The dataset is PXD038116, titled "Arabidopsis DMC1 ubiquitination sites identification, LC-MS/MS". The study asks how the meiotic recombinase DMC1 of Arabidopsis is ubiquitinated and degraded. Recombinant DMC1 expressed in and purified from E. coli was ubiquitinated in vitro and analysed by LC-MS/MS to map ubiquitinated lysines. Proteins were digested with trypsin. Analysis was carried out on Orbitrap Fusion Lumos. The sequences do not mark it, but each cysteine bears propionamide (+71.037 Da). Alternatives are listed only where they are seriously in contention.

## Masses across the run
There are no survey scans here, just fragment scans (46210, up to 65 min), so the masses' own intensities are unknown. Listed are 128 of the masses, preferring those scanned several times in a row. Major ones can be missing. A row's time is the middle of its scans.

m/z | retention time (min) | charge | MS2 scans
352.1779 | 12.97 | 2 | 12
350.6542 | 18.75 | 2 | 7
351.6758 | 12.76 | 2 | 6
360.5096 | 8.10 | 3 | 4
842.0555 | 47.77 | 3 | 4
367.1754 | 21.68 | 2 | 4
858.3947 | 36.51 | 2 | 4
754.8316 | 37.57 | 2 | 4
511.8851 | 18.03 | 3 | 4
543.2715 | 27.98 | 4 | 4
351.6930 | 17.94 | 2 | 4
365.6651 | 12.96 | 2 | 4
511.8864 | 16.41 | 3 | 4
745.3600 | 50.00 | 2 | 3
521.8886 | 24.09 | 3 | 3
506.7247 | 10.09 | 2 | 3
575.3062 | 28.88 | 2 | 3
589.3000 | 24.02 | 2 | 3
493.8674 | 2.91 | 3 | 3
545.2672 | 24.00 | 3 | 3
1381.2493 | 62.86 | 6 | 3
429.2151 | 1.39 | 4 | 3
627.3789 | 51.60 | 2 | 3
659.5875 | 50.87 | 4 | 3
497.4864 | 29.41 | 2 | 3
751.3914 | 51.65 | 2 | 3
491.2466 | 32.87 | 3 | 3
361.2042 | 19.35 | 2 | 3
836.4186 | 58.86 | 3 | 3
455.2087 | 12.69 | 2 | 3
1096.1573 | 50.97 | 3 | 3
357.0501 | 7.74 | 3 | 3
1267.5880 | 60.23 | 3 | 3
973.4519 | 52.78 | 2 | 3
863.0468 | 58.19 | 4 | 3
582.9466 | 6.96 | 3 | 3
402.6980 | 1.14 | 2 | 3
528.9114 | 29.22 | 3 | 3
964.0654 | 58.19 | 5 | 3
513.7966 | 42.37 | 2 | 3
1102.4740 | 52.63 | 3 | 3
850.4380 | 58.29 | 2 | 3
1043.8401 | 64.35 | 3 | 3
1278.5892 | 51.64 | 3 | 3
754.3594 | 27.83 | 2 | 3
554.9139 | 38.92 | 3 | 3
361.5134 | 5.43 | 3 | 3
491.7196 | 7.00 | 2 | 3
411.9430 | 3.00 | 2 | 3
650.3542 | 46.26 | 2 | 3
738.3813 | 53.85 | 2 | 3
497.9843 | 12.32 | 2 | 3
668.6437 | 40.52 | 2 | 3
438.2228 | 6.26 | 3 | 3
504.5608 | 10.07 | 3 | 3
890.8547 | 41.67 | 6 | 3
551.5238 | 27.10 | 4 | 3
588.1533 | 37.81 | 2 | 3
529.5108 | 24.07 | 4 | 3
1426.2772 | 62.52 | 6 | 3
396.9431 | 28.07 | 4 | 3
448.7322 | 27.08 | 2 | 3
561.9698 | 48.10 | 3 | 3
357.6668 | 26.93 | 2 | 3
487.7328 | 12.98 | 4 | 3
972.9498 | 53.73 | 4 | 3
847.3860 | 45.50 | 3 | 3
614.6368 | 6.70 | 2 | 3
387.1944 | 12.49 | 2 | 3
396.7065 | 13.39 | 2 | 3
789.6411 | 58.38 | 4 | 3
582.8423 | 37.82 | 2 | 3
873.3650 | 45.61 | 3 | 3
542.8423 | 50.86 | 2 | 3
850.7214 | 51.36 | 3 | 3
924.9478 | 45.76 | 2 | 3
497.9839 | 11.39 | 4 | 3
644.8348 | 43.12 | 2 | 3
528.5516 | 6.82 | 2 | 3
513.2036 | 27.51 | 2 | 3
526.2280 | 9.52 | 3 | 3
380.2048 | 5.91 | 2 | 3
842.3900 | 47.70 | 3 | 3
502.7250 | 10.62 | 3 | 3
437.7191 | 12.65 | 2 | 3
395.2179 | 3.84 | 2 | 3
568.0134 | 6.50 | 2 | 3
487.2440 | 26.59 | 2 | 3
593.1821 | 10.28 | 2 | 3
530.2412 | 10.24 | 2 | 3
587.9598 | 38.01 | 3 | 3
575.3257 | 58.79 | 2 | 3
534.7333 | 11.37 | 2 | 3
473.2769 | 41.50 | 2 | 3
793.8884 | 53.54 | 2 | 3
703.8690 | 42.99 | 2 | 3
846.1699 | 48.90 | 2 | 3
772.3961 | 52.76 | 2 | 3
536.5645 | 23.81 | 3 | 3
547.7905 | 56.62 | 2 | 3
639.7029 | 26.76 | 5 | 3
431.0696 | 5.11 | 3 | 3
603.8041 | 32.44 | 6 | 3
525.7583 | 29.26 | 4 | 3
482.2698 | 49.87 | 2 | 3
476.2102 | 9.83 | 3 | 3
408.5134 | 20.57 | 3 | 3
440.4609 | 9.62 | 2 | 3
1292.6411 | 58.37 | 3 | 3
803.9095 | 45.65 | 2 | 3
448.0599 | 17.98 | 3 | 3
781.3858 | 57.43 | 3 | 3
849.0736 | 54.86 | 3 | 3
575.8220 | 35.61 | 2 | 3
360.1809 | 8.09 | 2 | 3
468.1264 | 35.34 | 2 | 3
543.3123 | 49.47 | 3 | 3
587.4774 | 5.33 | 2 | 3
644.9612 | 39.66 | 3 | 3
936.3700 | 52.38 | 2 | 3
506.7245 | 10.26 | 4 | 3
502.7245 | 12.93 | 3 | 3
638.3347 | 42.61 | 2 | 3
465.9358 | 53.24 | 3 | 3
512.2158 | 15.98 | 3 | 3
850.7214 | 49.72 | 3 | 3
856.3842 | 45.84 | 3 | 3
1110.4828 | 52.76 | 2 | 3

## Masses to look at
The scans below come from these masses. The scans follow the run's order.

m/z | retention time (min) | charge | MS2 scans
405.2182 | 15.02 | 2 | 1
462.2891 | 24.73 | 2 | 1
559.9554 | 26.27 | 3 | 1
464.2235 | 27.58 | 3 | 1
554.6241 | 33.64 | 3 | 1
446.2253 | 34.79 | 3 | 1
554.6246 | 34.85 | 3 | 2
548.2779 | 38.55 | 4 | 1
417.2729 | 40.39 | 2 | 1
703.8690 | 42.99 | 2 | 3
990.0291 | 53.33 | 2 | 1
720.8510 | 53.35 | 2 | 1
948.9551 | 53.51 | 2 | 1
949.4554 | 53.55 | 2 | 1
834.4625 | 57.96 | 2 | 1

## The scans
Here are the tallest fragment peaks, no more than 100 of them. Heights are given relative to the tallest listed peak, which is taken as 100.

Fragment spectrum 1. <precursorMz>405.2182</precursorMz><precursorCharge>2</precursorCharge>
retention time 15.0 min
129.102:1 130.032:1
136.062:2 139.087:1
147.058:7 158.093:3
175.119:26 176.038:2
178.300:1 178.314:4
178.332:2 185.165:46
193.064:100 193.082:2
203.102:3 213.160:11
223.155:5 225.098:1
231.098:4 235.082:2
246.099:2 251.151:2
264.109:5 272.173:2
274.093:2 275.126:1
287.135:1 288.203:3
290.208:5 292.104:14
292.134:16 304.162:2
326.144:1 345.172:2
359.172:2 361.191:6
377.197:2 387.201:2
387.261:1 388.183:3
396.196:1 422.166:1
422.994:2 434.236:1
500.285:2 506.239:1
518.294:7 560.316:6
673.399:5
Ions assigned: -
Leading candidate: no peptide assigned

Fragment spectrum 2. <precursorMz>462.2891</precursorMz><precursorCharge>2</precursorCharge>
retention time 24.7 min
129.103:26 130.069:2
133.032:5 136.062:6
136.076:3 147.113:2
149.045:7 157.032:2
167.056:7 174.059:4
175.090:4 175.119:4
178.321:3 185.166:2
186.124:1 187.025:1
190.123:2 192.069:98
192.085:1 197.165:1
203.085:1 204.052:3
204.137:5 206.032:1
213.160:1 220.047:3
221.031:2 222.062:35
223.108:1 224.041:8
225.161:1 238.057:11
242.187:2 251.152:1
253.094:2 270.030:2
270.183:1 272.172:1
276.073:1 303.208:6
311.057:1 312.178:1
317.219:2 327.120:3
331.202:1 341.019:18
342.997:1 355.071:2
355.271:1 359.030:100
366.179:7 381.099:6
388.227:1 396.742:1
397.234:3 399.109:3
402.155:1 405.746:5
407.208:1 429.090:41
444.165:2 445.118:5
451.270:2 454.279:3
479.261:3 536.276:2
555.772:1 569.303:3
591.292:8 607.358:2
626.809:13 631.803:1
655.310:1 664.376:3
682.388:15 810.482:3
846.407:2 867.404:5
Ions assigned:
ion	m/z
y1-H2O	129.10
y1	147.11
y2-H2O	186.12
y2	204.14
b2-NH3	225.16
b2	242.19
y3	317.22
b3	355.27
y7-H2O++	396.74
y7-NH3++	397.23
y7++	405.75
y4	454.28
y5	569.30
b5	607.36
y6-H2O	664.38
y6	682.39
y7	810.48
Leading candidate: LKLDHLGK
ID confidence: probable
Other possibilities: none

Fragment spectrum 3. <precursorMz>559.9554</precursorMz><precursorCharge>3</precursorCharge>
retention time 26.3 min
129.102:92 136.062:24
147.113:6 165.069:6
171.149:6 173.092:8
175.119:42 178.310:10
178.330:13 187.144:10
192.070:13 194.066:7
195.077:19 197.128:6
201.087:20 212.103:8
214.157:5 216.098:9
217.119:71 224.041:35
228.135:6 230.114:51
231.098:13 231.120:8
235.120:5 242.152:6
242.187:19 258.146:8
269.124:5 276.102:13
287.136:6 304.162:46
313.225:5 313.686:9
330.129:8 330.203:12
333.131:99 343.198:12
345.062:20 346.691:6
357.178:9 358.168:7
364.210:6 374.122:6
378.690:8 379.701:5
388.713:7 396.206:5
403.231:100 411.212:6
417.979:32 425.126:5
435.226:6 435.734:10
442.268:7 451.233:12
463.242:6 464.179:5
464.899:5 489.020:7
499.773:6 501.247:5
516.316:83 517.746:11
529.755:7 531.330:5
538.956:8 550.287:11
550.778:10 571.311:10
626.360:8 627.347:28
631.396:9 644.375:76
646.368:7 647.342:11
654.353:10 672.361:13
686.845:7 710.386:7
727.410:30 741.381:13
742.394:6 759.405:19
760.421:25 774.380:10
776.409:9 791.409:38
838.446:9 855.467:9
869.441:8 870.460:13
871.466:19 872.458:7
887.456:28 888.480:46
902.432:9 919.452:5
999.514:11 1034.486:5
Ions assigned:
ion	m/z
y1	175.12
b2	242.19
y2-NH3	287.14
y2	304.16
b3	313.23
y5-H2O++	313.69
int. AEE	330.13
y6-CH4SO++	364.21
y6++	396.21
y3	403.23
b8-H2O++	435.23
b4	442.27
y7-H2O++	451.23
int. TSQM[+15.9949]	464.18
y4	516.32
b9++	517.75
b5	571.31
y5-H2O	626.36
y5-NH3	627.35
y5	644.38
b6-H2O	654.35
b6	672.36
y6-CH4SO	727.41
b7-H2O	741.38
y6-NH3	774.38
y6	791.41
y7-CH4SO	855.47
b8-H2O	869.44
b8	887.46
b9	1034.49
Leading candidate: LKAEETSQM[+15.9949]QLVER
ID confidence: secure
Other possibilities: none

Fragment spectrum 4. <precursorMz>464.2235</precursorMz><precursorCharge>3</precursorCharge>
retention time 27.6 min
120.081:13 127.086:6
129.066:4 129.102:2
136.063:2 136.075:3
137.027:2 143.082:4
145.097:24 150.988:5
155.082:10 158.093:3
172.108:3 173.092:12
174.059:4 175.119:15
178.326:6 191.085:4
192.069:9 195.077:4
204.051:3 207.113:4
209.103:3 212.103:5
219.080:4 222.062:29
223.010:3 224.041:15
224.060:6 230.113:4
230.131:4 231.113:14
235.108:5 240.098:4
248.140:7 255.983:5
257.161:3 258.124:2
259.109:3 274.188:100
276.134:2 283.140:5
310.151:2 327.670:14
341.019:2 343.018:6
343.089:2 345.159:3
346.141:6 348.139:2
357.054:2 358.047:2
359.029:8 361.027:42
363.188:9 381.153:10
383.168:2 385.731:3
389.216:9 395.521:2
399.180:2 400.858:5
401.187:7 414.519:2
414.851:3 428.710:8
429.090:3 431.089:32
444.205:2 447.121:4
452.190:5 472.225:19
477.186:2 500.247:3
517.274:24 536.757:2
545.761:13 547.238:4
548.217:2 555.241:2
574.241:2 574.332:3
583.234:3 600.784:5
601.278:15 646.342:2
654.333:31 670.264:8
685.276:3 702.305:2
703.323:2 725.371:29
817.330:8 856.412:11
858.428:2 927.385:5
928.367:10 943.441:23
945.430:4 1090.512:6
Ions assigned:
ion	m/z
imm F	120.08
a2	145.10
b2-H2O	155.08
y1-NH3	158.09
b2	173.09
y1	175.12
int. SM-CO	191.09
int. FS-CO	207.11
int. AH	209.10
int. TQ-H2O	212.10
int. SM	219.08
int. TQ	230.11
int. FS	235.11
int. QF-CO	248.14
y2-NH3	257.16
y2	274.19
int. QF	276.13
b3-H2O	283.14
y5++	327.67
y6++	363.19
int. HQD	381.15
y3	389.22
y7++	428.71
int. AHQD	452.19
y8++	472.23
y4-NH3	500.25
y4	517.27
y9-H2O++	536.76
y9++	545.76
y10-H2O++	600.78
y10-NH3++	601.28
y5	654.33
y6	725.37
y7	856.41
y8	943.44
y9	1090.51
Leading candidate: ATQFSMAHQDVR
ID confidence: secure
Other possibilities: none

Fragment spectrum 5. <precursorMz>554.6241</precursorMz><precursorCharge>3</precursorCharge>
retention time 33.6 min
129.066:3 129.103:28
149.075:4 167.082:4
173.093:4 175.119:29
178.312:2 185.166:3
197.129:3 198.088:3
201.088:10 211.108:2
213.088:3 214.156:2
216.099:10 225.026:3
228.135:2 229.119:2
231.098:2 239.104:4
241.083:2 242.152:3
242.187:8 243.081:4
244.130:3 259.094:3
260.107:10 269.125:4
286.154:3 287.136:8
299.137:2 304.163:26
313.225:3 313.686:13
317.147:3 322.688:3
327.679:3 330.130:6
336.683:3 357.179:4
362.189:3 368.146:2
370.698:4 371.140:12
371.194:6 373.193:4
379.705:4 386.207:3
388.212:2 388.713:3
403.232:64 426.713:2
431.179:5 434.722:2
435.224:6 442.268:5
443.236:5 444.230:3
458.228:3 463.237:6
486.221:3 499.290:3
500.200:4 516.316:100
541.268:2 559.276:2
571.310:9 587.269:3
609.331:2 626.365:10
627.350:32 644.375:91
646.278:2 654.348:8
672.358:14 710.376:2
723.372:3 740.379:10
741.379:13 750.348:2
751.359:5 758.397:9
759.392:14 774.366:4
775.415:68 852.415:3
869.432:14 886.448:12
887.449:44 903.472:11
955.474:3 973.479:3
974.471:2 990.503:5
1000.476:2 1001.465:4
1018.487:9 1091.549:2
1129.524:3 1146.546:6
Compared with scan 3, the neutral mass is about 15.99 Da lighter. Shared peaks include scan 3's b5, b6, b8, y1, y2, y3, y4 and y5. Shifted by that mass, divided by the ion's charge: that scan's b9 to 1018.49, y6 to 775.42, y6++ to 388.21.
Ions assigned:
ion	m/z
int. AE-CO	173.09
y1	175.12
int. SQ-H2O	198.09
int. AE	201.09
int. VE-H2O	211.11
int. ET-H2O	213.09
int. QL-CO	214.16
int. SQ	216.10
int. VE	229.12
int. ET	231.10
int. EE-H2O	241.08
int. QL	242.15
b2	242.19
int. EE	259.09
int. QM	260.11
y2-H2O	286.15
y2-NH3	287.14
int. TSQ-H2O	299.14
y2	304.16
b3	313.23
y5-H2O++	313.69
int. TSQ	317.15
y5++	322.69
b6-H2O++	327.68
int. AEE	330.13
b6++	336.68
b7-H2O++	371.19
int. MQL	373.19
y3-NH3	386.21
y6++	388.21
y3	403.23
int. AEET	431.18
b8-H2O++	435.22
b4	442.27
y7-H2O++	443.24
b8++	444.23
int. KAEE	458.23
y4-NH3	499.29
y4	516.32
b5	571.31
y5-H2O	626.37
y5-NH3	627.35
y5	644.38
b6-H2O	654.35
b6	672.36
b7-H2O	741.38
y6-NH3	758.40
b7	759.39
y6	775.42
b8-H2O	869.43
y7-NH3	886.45
b8	887.45
y7	903.47
y8-NH3	973.48
y8	990.50
b9-H2O	1000.48
b9-NH3	1001.47
b9	1018.49
y9	1091.55
b10-NH3	1129.52
b10	1146.55
Leading candidate: LKAEETSQMQLVER
ID confidence: probable
Other possibilities: KLAEETSQMQLVER (outside chance)
The order of two neighbouring residues is in doubt.

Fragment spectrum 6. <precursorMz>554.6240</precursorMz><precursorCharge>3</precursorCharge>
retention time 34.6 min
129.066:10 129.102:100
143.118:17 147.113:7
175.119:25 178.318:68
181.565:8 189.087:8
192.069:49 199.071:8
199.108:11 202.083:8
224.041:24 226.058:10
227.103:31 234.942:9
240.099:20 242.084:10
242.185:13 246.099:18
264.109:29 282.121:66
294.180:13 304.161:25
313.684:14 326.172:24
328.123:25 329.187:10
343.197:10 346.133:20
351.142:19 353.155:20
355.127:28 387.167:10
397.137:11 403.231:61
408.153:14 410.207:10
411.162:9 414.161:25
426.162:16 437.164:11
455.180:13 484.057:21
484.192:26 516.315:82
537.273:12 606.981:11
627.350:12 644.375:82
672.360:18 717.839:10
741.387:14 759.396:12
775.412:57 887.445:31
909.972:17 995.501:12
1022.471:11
Same precursor as scan 5. Shared peaks include scan 5's b7, b8, y1, y2, y3, y4, y5 and y6.
Ions assigned:
ion	m/z
y1	175.12
b2	242.19
y2	304.16
y5-H2O++	313.68
y3	403.23
y4	516.32
y9-H2O++	537.27
y5-NH3	627.35
y5	644.38
b6	672.36
b7-H2O	741.39
b7	759.40
y6	775.41
b8	887.45
Leading candidate: LKAEETSQMQLVER
ID confidence: secure
Other possibilities: none

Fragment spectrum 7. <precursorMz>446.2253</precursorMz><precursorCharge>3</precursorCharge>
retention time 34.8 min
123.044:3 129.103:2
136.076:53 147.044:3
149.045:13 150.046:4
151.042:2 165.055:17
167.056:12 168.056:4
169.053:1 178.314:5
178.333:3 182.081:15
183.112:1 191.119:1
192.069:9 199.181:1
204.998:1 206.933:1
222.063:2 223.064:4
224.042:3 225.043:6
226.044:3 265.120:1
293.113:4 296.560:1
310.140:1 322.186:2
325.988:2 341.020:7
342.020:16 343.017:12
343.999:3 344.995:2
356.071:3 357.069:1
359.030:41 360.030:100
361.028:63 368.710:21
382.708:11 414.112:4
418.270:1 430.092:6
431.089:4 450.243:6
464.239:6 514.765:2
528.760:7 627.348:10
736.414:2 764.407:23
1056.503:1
Ions assigned:
ion	m/z
imm Y	136.08
y1	182.08
a2	199.18
b6++	382.71
b7++	464.24
b8++	528.76
b5	627.35
a6	736.41
b6	764.41
Leading candidate: LLREDHYEVY
ID confidence: secure
Other possibilities: none

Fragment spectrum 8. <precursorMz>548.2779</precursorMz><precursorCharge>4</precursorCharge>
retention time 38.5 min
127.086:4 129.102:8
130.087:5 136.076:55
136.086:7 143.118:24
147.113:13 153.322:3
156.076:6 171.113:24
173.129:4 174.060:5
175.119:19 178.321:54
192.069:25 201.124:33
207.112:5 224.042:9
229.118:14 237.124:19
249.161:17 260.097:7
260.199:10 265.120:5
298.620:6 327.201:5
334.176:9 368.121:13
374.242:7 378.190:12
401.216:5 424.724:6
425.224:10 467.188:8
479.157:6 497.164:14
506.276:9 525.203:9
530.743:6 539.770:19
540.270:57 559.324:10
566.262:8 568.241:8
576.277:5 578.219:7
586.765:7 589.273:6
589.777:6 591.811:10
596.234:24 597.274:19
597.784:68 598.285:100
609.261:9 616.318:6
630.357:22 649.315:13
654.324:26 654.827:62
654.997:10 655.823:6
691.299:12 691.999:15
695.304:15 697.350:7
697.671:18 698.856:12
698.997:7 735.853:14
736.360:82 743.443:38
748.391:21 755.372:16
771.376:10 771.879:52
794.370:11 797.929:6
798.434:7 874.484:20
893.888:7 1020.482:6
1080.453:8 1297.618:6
Ions assigned:
ion	m/z
y1-H2O	129.10
y1-NH3	130.09
y1	147.11
a2	201.12
b2	229.12
y2	260.20
b5++	298.62
int. DDH	368.12
y3	374.24
int. DDHV	467.19
int. EDDH	497.16
y9++	506.28
y5	559.32
a5	568.24
b5-H2O	578.22
y11++	591.81
b5	596.23
y17+++	616.32
y6	630.36
y12++	649.32
b6	695.30
y19+++	697.67
y13++	698.86
y7	743.44
y14++	748.39
b7	794.37
y15++	797.93
y15++ isotope	798.43
y8	874.48
y12	1297.62
Leading candidate: VEDDHVVVDGNHMLAGQNLK
ID confidence: probable
Other possibilities: none

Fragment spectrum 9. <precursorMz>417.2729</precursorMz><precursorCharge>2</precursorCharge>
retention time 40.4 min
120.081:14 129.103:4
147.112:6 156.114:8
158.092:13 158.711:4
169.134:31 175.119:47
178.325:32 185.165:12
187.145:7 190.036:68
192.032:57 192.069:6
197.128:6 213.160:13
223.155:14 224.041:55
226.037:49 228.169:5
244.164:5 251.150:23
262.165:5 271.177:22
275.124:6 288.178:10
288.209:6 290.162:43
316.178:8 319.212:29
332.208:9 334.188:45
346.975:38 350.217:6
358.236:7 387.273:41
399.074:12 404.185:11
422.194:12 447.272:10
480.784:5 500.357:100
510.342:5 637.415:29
Ions assigned: -
Leading candidate: no confident match

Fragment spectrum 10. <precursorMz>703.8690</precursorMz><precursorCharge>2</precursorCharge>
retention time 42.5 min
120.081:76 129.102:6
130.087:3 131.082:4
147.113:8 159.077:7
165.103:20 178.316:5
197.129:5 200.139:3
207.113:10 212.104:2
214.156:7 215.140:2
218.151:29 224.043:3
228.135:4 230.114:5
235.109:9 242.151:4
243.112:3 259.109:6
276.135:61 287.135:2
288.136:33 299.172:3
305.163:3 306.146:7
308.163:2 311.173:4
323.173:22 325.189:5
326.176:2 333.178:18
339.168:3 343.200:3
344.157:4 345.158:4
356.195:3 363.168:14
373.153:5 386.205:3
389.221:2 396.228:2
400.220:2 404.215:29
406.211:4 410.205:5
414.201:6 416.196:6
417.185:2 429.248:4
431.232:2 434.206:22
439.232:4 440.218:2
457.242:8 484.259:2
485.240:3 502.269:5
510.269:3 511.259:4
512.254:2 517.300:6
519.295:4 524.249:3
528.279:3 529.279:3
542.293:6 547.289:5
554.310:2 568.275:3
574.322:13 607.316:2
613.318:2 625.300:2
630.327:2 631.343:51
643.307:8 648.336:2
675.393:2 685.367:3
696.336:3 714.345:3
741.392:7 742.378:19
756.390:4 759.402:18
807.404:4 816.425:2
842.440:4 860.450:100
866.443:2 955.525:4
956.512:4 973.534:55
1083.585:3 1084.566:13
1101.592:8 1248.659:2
Ions assigned:
ion	m/z
imm F	120.08
y1-H2O	129.10
y1-NH3	130.09
a2	131.08
y1	147.11
b2	159.08
int. IT-H2O	197.13
y2-H2O	200.14
int. SF-CO	207.11
int. TQ-H2O	212.10
int. QI-CO	214.16
int. IT	215.14
y2	218.15
int. GGI	228.14
int. TQ	230.11
int. SF	235.11
int. QI	242.15
int. QGG	243.11
int. FQ	276.14
int. TQG	287.14
b3-H2O	288.14
int. GGIA	299.17
b3	306.15
int. QIT-H2O	325.19
y3	333.18
int. QIT	343.20
int. TQGG	344.16
int. SFQ-H2O	345.16
int. QGGI	356.20
int. SFQ	363.17
y4-H2O	386.21
int. FQI	389.22
int. ITQG	400.22
y4	404.22
a4	406.21
b4-H2O	416.20
b4	434.21
y5	517.30
a5	519.30
b5-H2O	529.28
y11-H2O++	542.29
b5	547.29
y6	574.32
b6-H2O	630.33
y7	631.34
b6	648.34
y8-H2O	741.39
y8-NH3	742.38
y8	759.40
y9-H2O	842.44
y9	860.45
y10-H2O	955.53
y10-NH3	956.51
y10	973.53
y11-H2O	1083.59
y11-NH3	1084.57
y11	1101.59
y12	1248.66
Leading candidate: ASFQITQGGIADAK
ID confidence: secure
Other possibilities: none

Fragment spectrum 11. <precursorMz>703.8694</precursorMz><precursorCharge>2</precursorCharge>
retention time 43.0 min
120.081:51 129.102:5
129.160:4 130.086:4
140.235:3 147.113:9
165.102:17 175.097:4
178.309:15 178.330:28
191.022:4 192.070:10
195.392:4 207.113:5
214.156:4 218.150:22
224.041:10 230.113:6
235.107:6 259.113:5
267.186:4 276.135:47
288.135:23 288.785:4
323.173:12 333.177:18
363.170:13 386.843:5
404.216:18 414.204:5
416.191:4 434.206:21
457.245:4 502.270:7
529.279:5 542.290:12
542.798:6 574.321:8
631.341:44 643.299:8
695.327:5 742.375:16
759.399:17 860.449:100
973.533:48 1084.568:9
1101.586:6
The same precursor as scan 10. Recurring here: scan 10's y3, y4, y6, y7, y8, y9, y10 and y11.
Ions assigned:
ion	m/z
imm F	120.08
y1-H2O	129.10
y1-NH3	130.09
y1	147.11
int. SF-CO	207.11
y2	218.15
int. TQ	230.11
int. SF	235.11
int. FQ	276.14
b3-H2O	288.14
y3	333.18
int. SFQ	363.17
y4	404.22
b4-H2O	416.19
b4	434.21
b5-H2O	529.28
y11-H2O++	542.29
y6	574.32
y7	631.34
y8-NH3	742.38
y8	759.40
y9	860.45
y10	973.53
y11-NH3	1084.57
y11	1101.59
Leading candidate: ASFQITQGGIADAK
ID confidence: secure
Other possibilities: none

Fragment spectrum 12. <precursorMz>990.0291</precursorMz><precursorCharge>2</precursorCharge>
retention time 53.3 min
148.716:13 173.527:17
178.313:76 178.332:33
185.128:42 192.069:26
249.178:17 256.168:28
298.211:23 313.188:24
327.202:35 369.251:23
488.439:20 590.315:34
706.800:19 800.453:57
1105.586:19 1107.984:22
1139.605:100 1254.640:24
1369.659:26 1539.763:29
Ions assigned:
ion	m/z
b2	185.13
int. AIA	256.17
b3	298.21
int. IAAG	313.19
int. AIAA	327.20
b4	369.25
y6	590.32
y8	800.45
y11	1139.61
y12	1254.64
y13	1369.66
y15	1539.76
Leading candidate: IAIAAGIDDPQNPIGTDAVK
ID confidence: probable
Other possibilities: none

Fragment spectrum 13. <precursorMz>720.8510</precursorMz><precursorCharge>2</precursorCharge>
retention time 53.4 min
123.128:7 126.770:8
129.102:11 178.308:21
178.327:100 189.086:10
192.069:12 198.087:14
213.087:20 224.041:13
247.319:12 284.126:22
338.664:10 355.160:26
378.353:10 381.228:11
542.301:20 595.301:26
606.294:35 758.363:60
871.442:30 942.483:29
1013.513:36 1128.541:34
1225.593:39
Ions assigned:
ion	m/z
b3-H2O	198.09
int. PD	213.09
int. APDA	355.16
y4	595.30
y5	758.36
y6	871.44
y7	942.48
y8	1013.51
y9	1128.54
y10	1225.59
Leading candidate: GSAPDAALYWYAR
ID confidence: secure
Other possibilities: none

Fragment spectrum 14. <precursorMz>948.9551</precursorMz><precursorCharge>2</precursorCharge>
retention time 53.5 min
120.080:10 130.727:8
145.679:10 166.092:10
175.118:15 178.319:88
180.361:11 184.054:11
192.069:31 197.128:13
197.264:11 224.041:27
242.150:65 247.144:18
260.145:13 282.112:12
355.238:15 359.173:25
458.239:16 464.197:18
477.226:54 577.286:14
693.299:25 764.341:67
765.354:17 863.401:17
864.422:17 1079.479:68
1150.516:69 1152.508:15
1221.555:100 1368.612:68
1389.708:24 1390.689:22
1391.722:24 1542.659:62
Ions assigned:
ion	m/z
imm F	120.08
y1	175.12
b3	242.15
b4	355.24
int. CFAA	464.20
y3	477.23
y5	693.30
y6	764.34
y7	863.40
y9	1079.48
y10	1150.52
y11	1221.56
y12	1368.61
y13	1542.66
Leading candidate: AAVLCFAAESVATDCQR
ID confidence: secure
Other possibilities: none

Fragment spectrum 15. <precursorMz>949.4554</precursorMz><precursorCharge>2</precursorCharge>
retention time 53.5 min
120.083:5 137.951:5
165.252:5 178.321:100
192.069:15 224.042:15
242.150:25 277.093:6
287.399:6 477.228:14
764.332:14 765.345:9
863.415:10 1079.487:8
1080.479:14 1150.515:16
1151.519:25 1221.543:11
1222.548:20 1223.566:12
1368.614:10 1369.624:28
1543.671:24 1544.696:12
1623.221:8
Ions assigned:
ion	m/z
imm F	120.08
b3	242.15
y3	477.23
y6	764.33
y7	863.42
y9	1079.49
y10	1150.52
y10 isotope	1151.52
y11	1221.54
y11 isotope	1222.55
y12	1368.61
y12 isotope	1369.62
Leading candidate: AAVLCFAAESVATDCQR at M+1
ID confidence: secure
Other possibilities: none

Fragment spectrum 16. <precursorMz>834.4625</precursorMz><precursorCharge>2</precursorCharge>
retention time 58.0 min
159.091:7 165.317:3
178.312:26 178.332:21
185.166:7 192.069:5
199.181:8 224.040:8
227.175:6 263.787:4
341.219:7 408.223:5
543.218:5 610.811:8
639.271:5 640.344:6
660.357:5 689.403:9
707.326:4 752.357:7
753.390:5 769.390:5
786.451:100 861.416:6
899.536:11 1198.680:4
Ions assigned:
ion	m/z
a2	199.18
b2	227.18
b3	341.22
y3	408.22
int. PPLANF	640.34
y6	689.40
b7-NH3	752.36
b7	769.39
y7	786.45
y8	899.54
y11	1198.68
Leading candidate: LLNENNALPPLANFK
ID confidence: secure
Other possibilities: none

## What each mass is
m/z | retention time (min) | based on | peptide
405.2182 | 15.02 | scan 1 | unassigned
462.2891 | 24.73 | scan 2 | LKLDHLGK
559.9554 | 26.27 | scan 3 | LKAEETSQM[+15.9949]QLVER
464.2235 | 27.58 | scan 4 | ATQFSMAHQDVR
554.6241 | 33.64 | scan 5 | LKAEETSQMQLVER
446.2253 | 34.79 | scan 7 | LLREDHYEVY
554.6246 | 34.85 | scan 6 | LKAEETSQMQLVER
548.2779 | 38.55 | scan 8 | VEDDHVVVDGNHMLAGQNLK
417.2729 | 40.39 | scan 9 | unassigned
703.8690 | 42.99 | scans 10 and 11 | ASFQITQGGIADAK
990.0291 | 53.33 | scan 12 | IAIAAGIDDPQNPIGTDAVK
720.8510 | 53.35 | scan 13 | GSAPDAALYWYAR
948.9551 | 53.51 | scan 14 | AAVLCFAAESVATDCQR
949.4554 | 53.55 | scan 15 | AAVLCFAAESVATDCQR at M+1
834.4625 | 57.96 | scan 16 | LLNENNALPPLANFK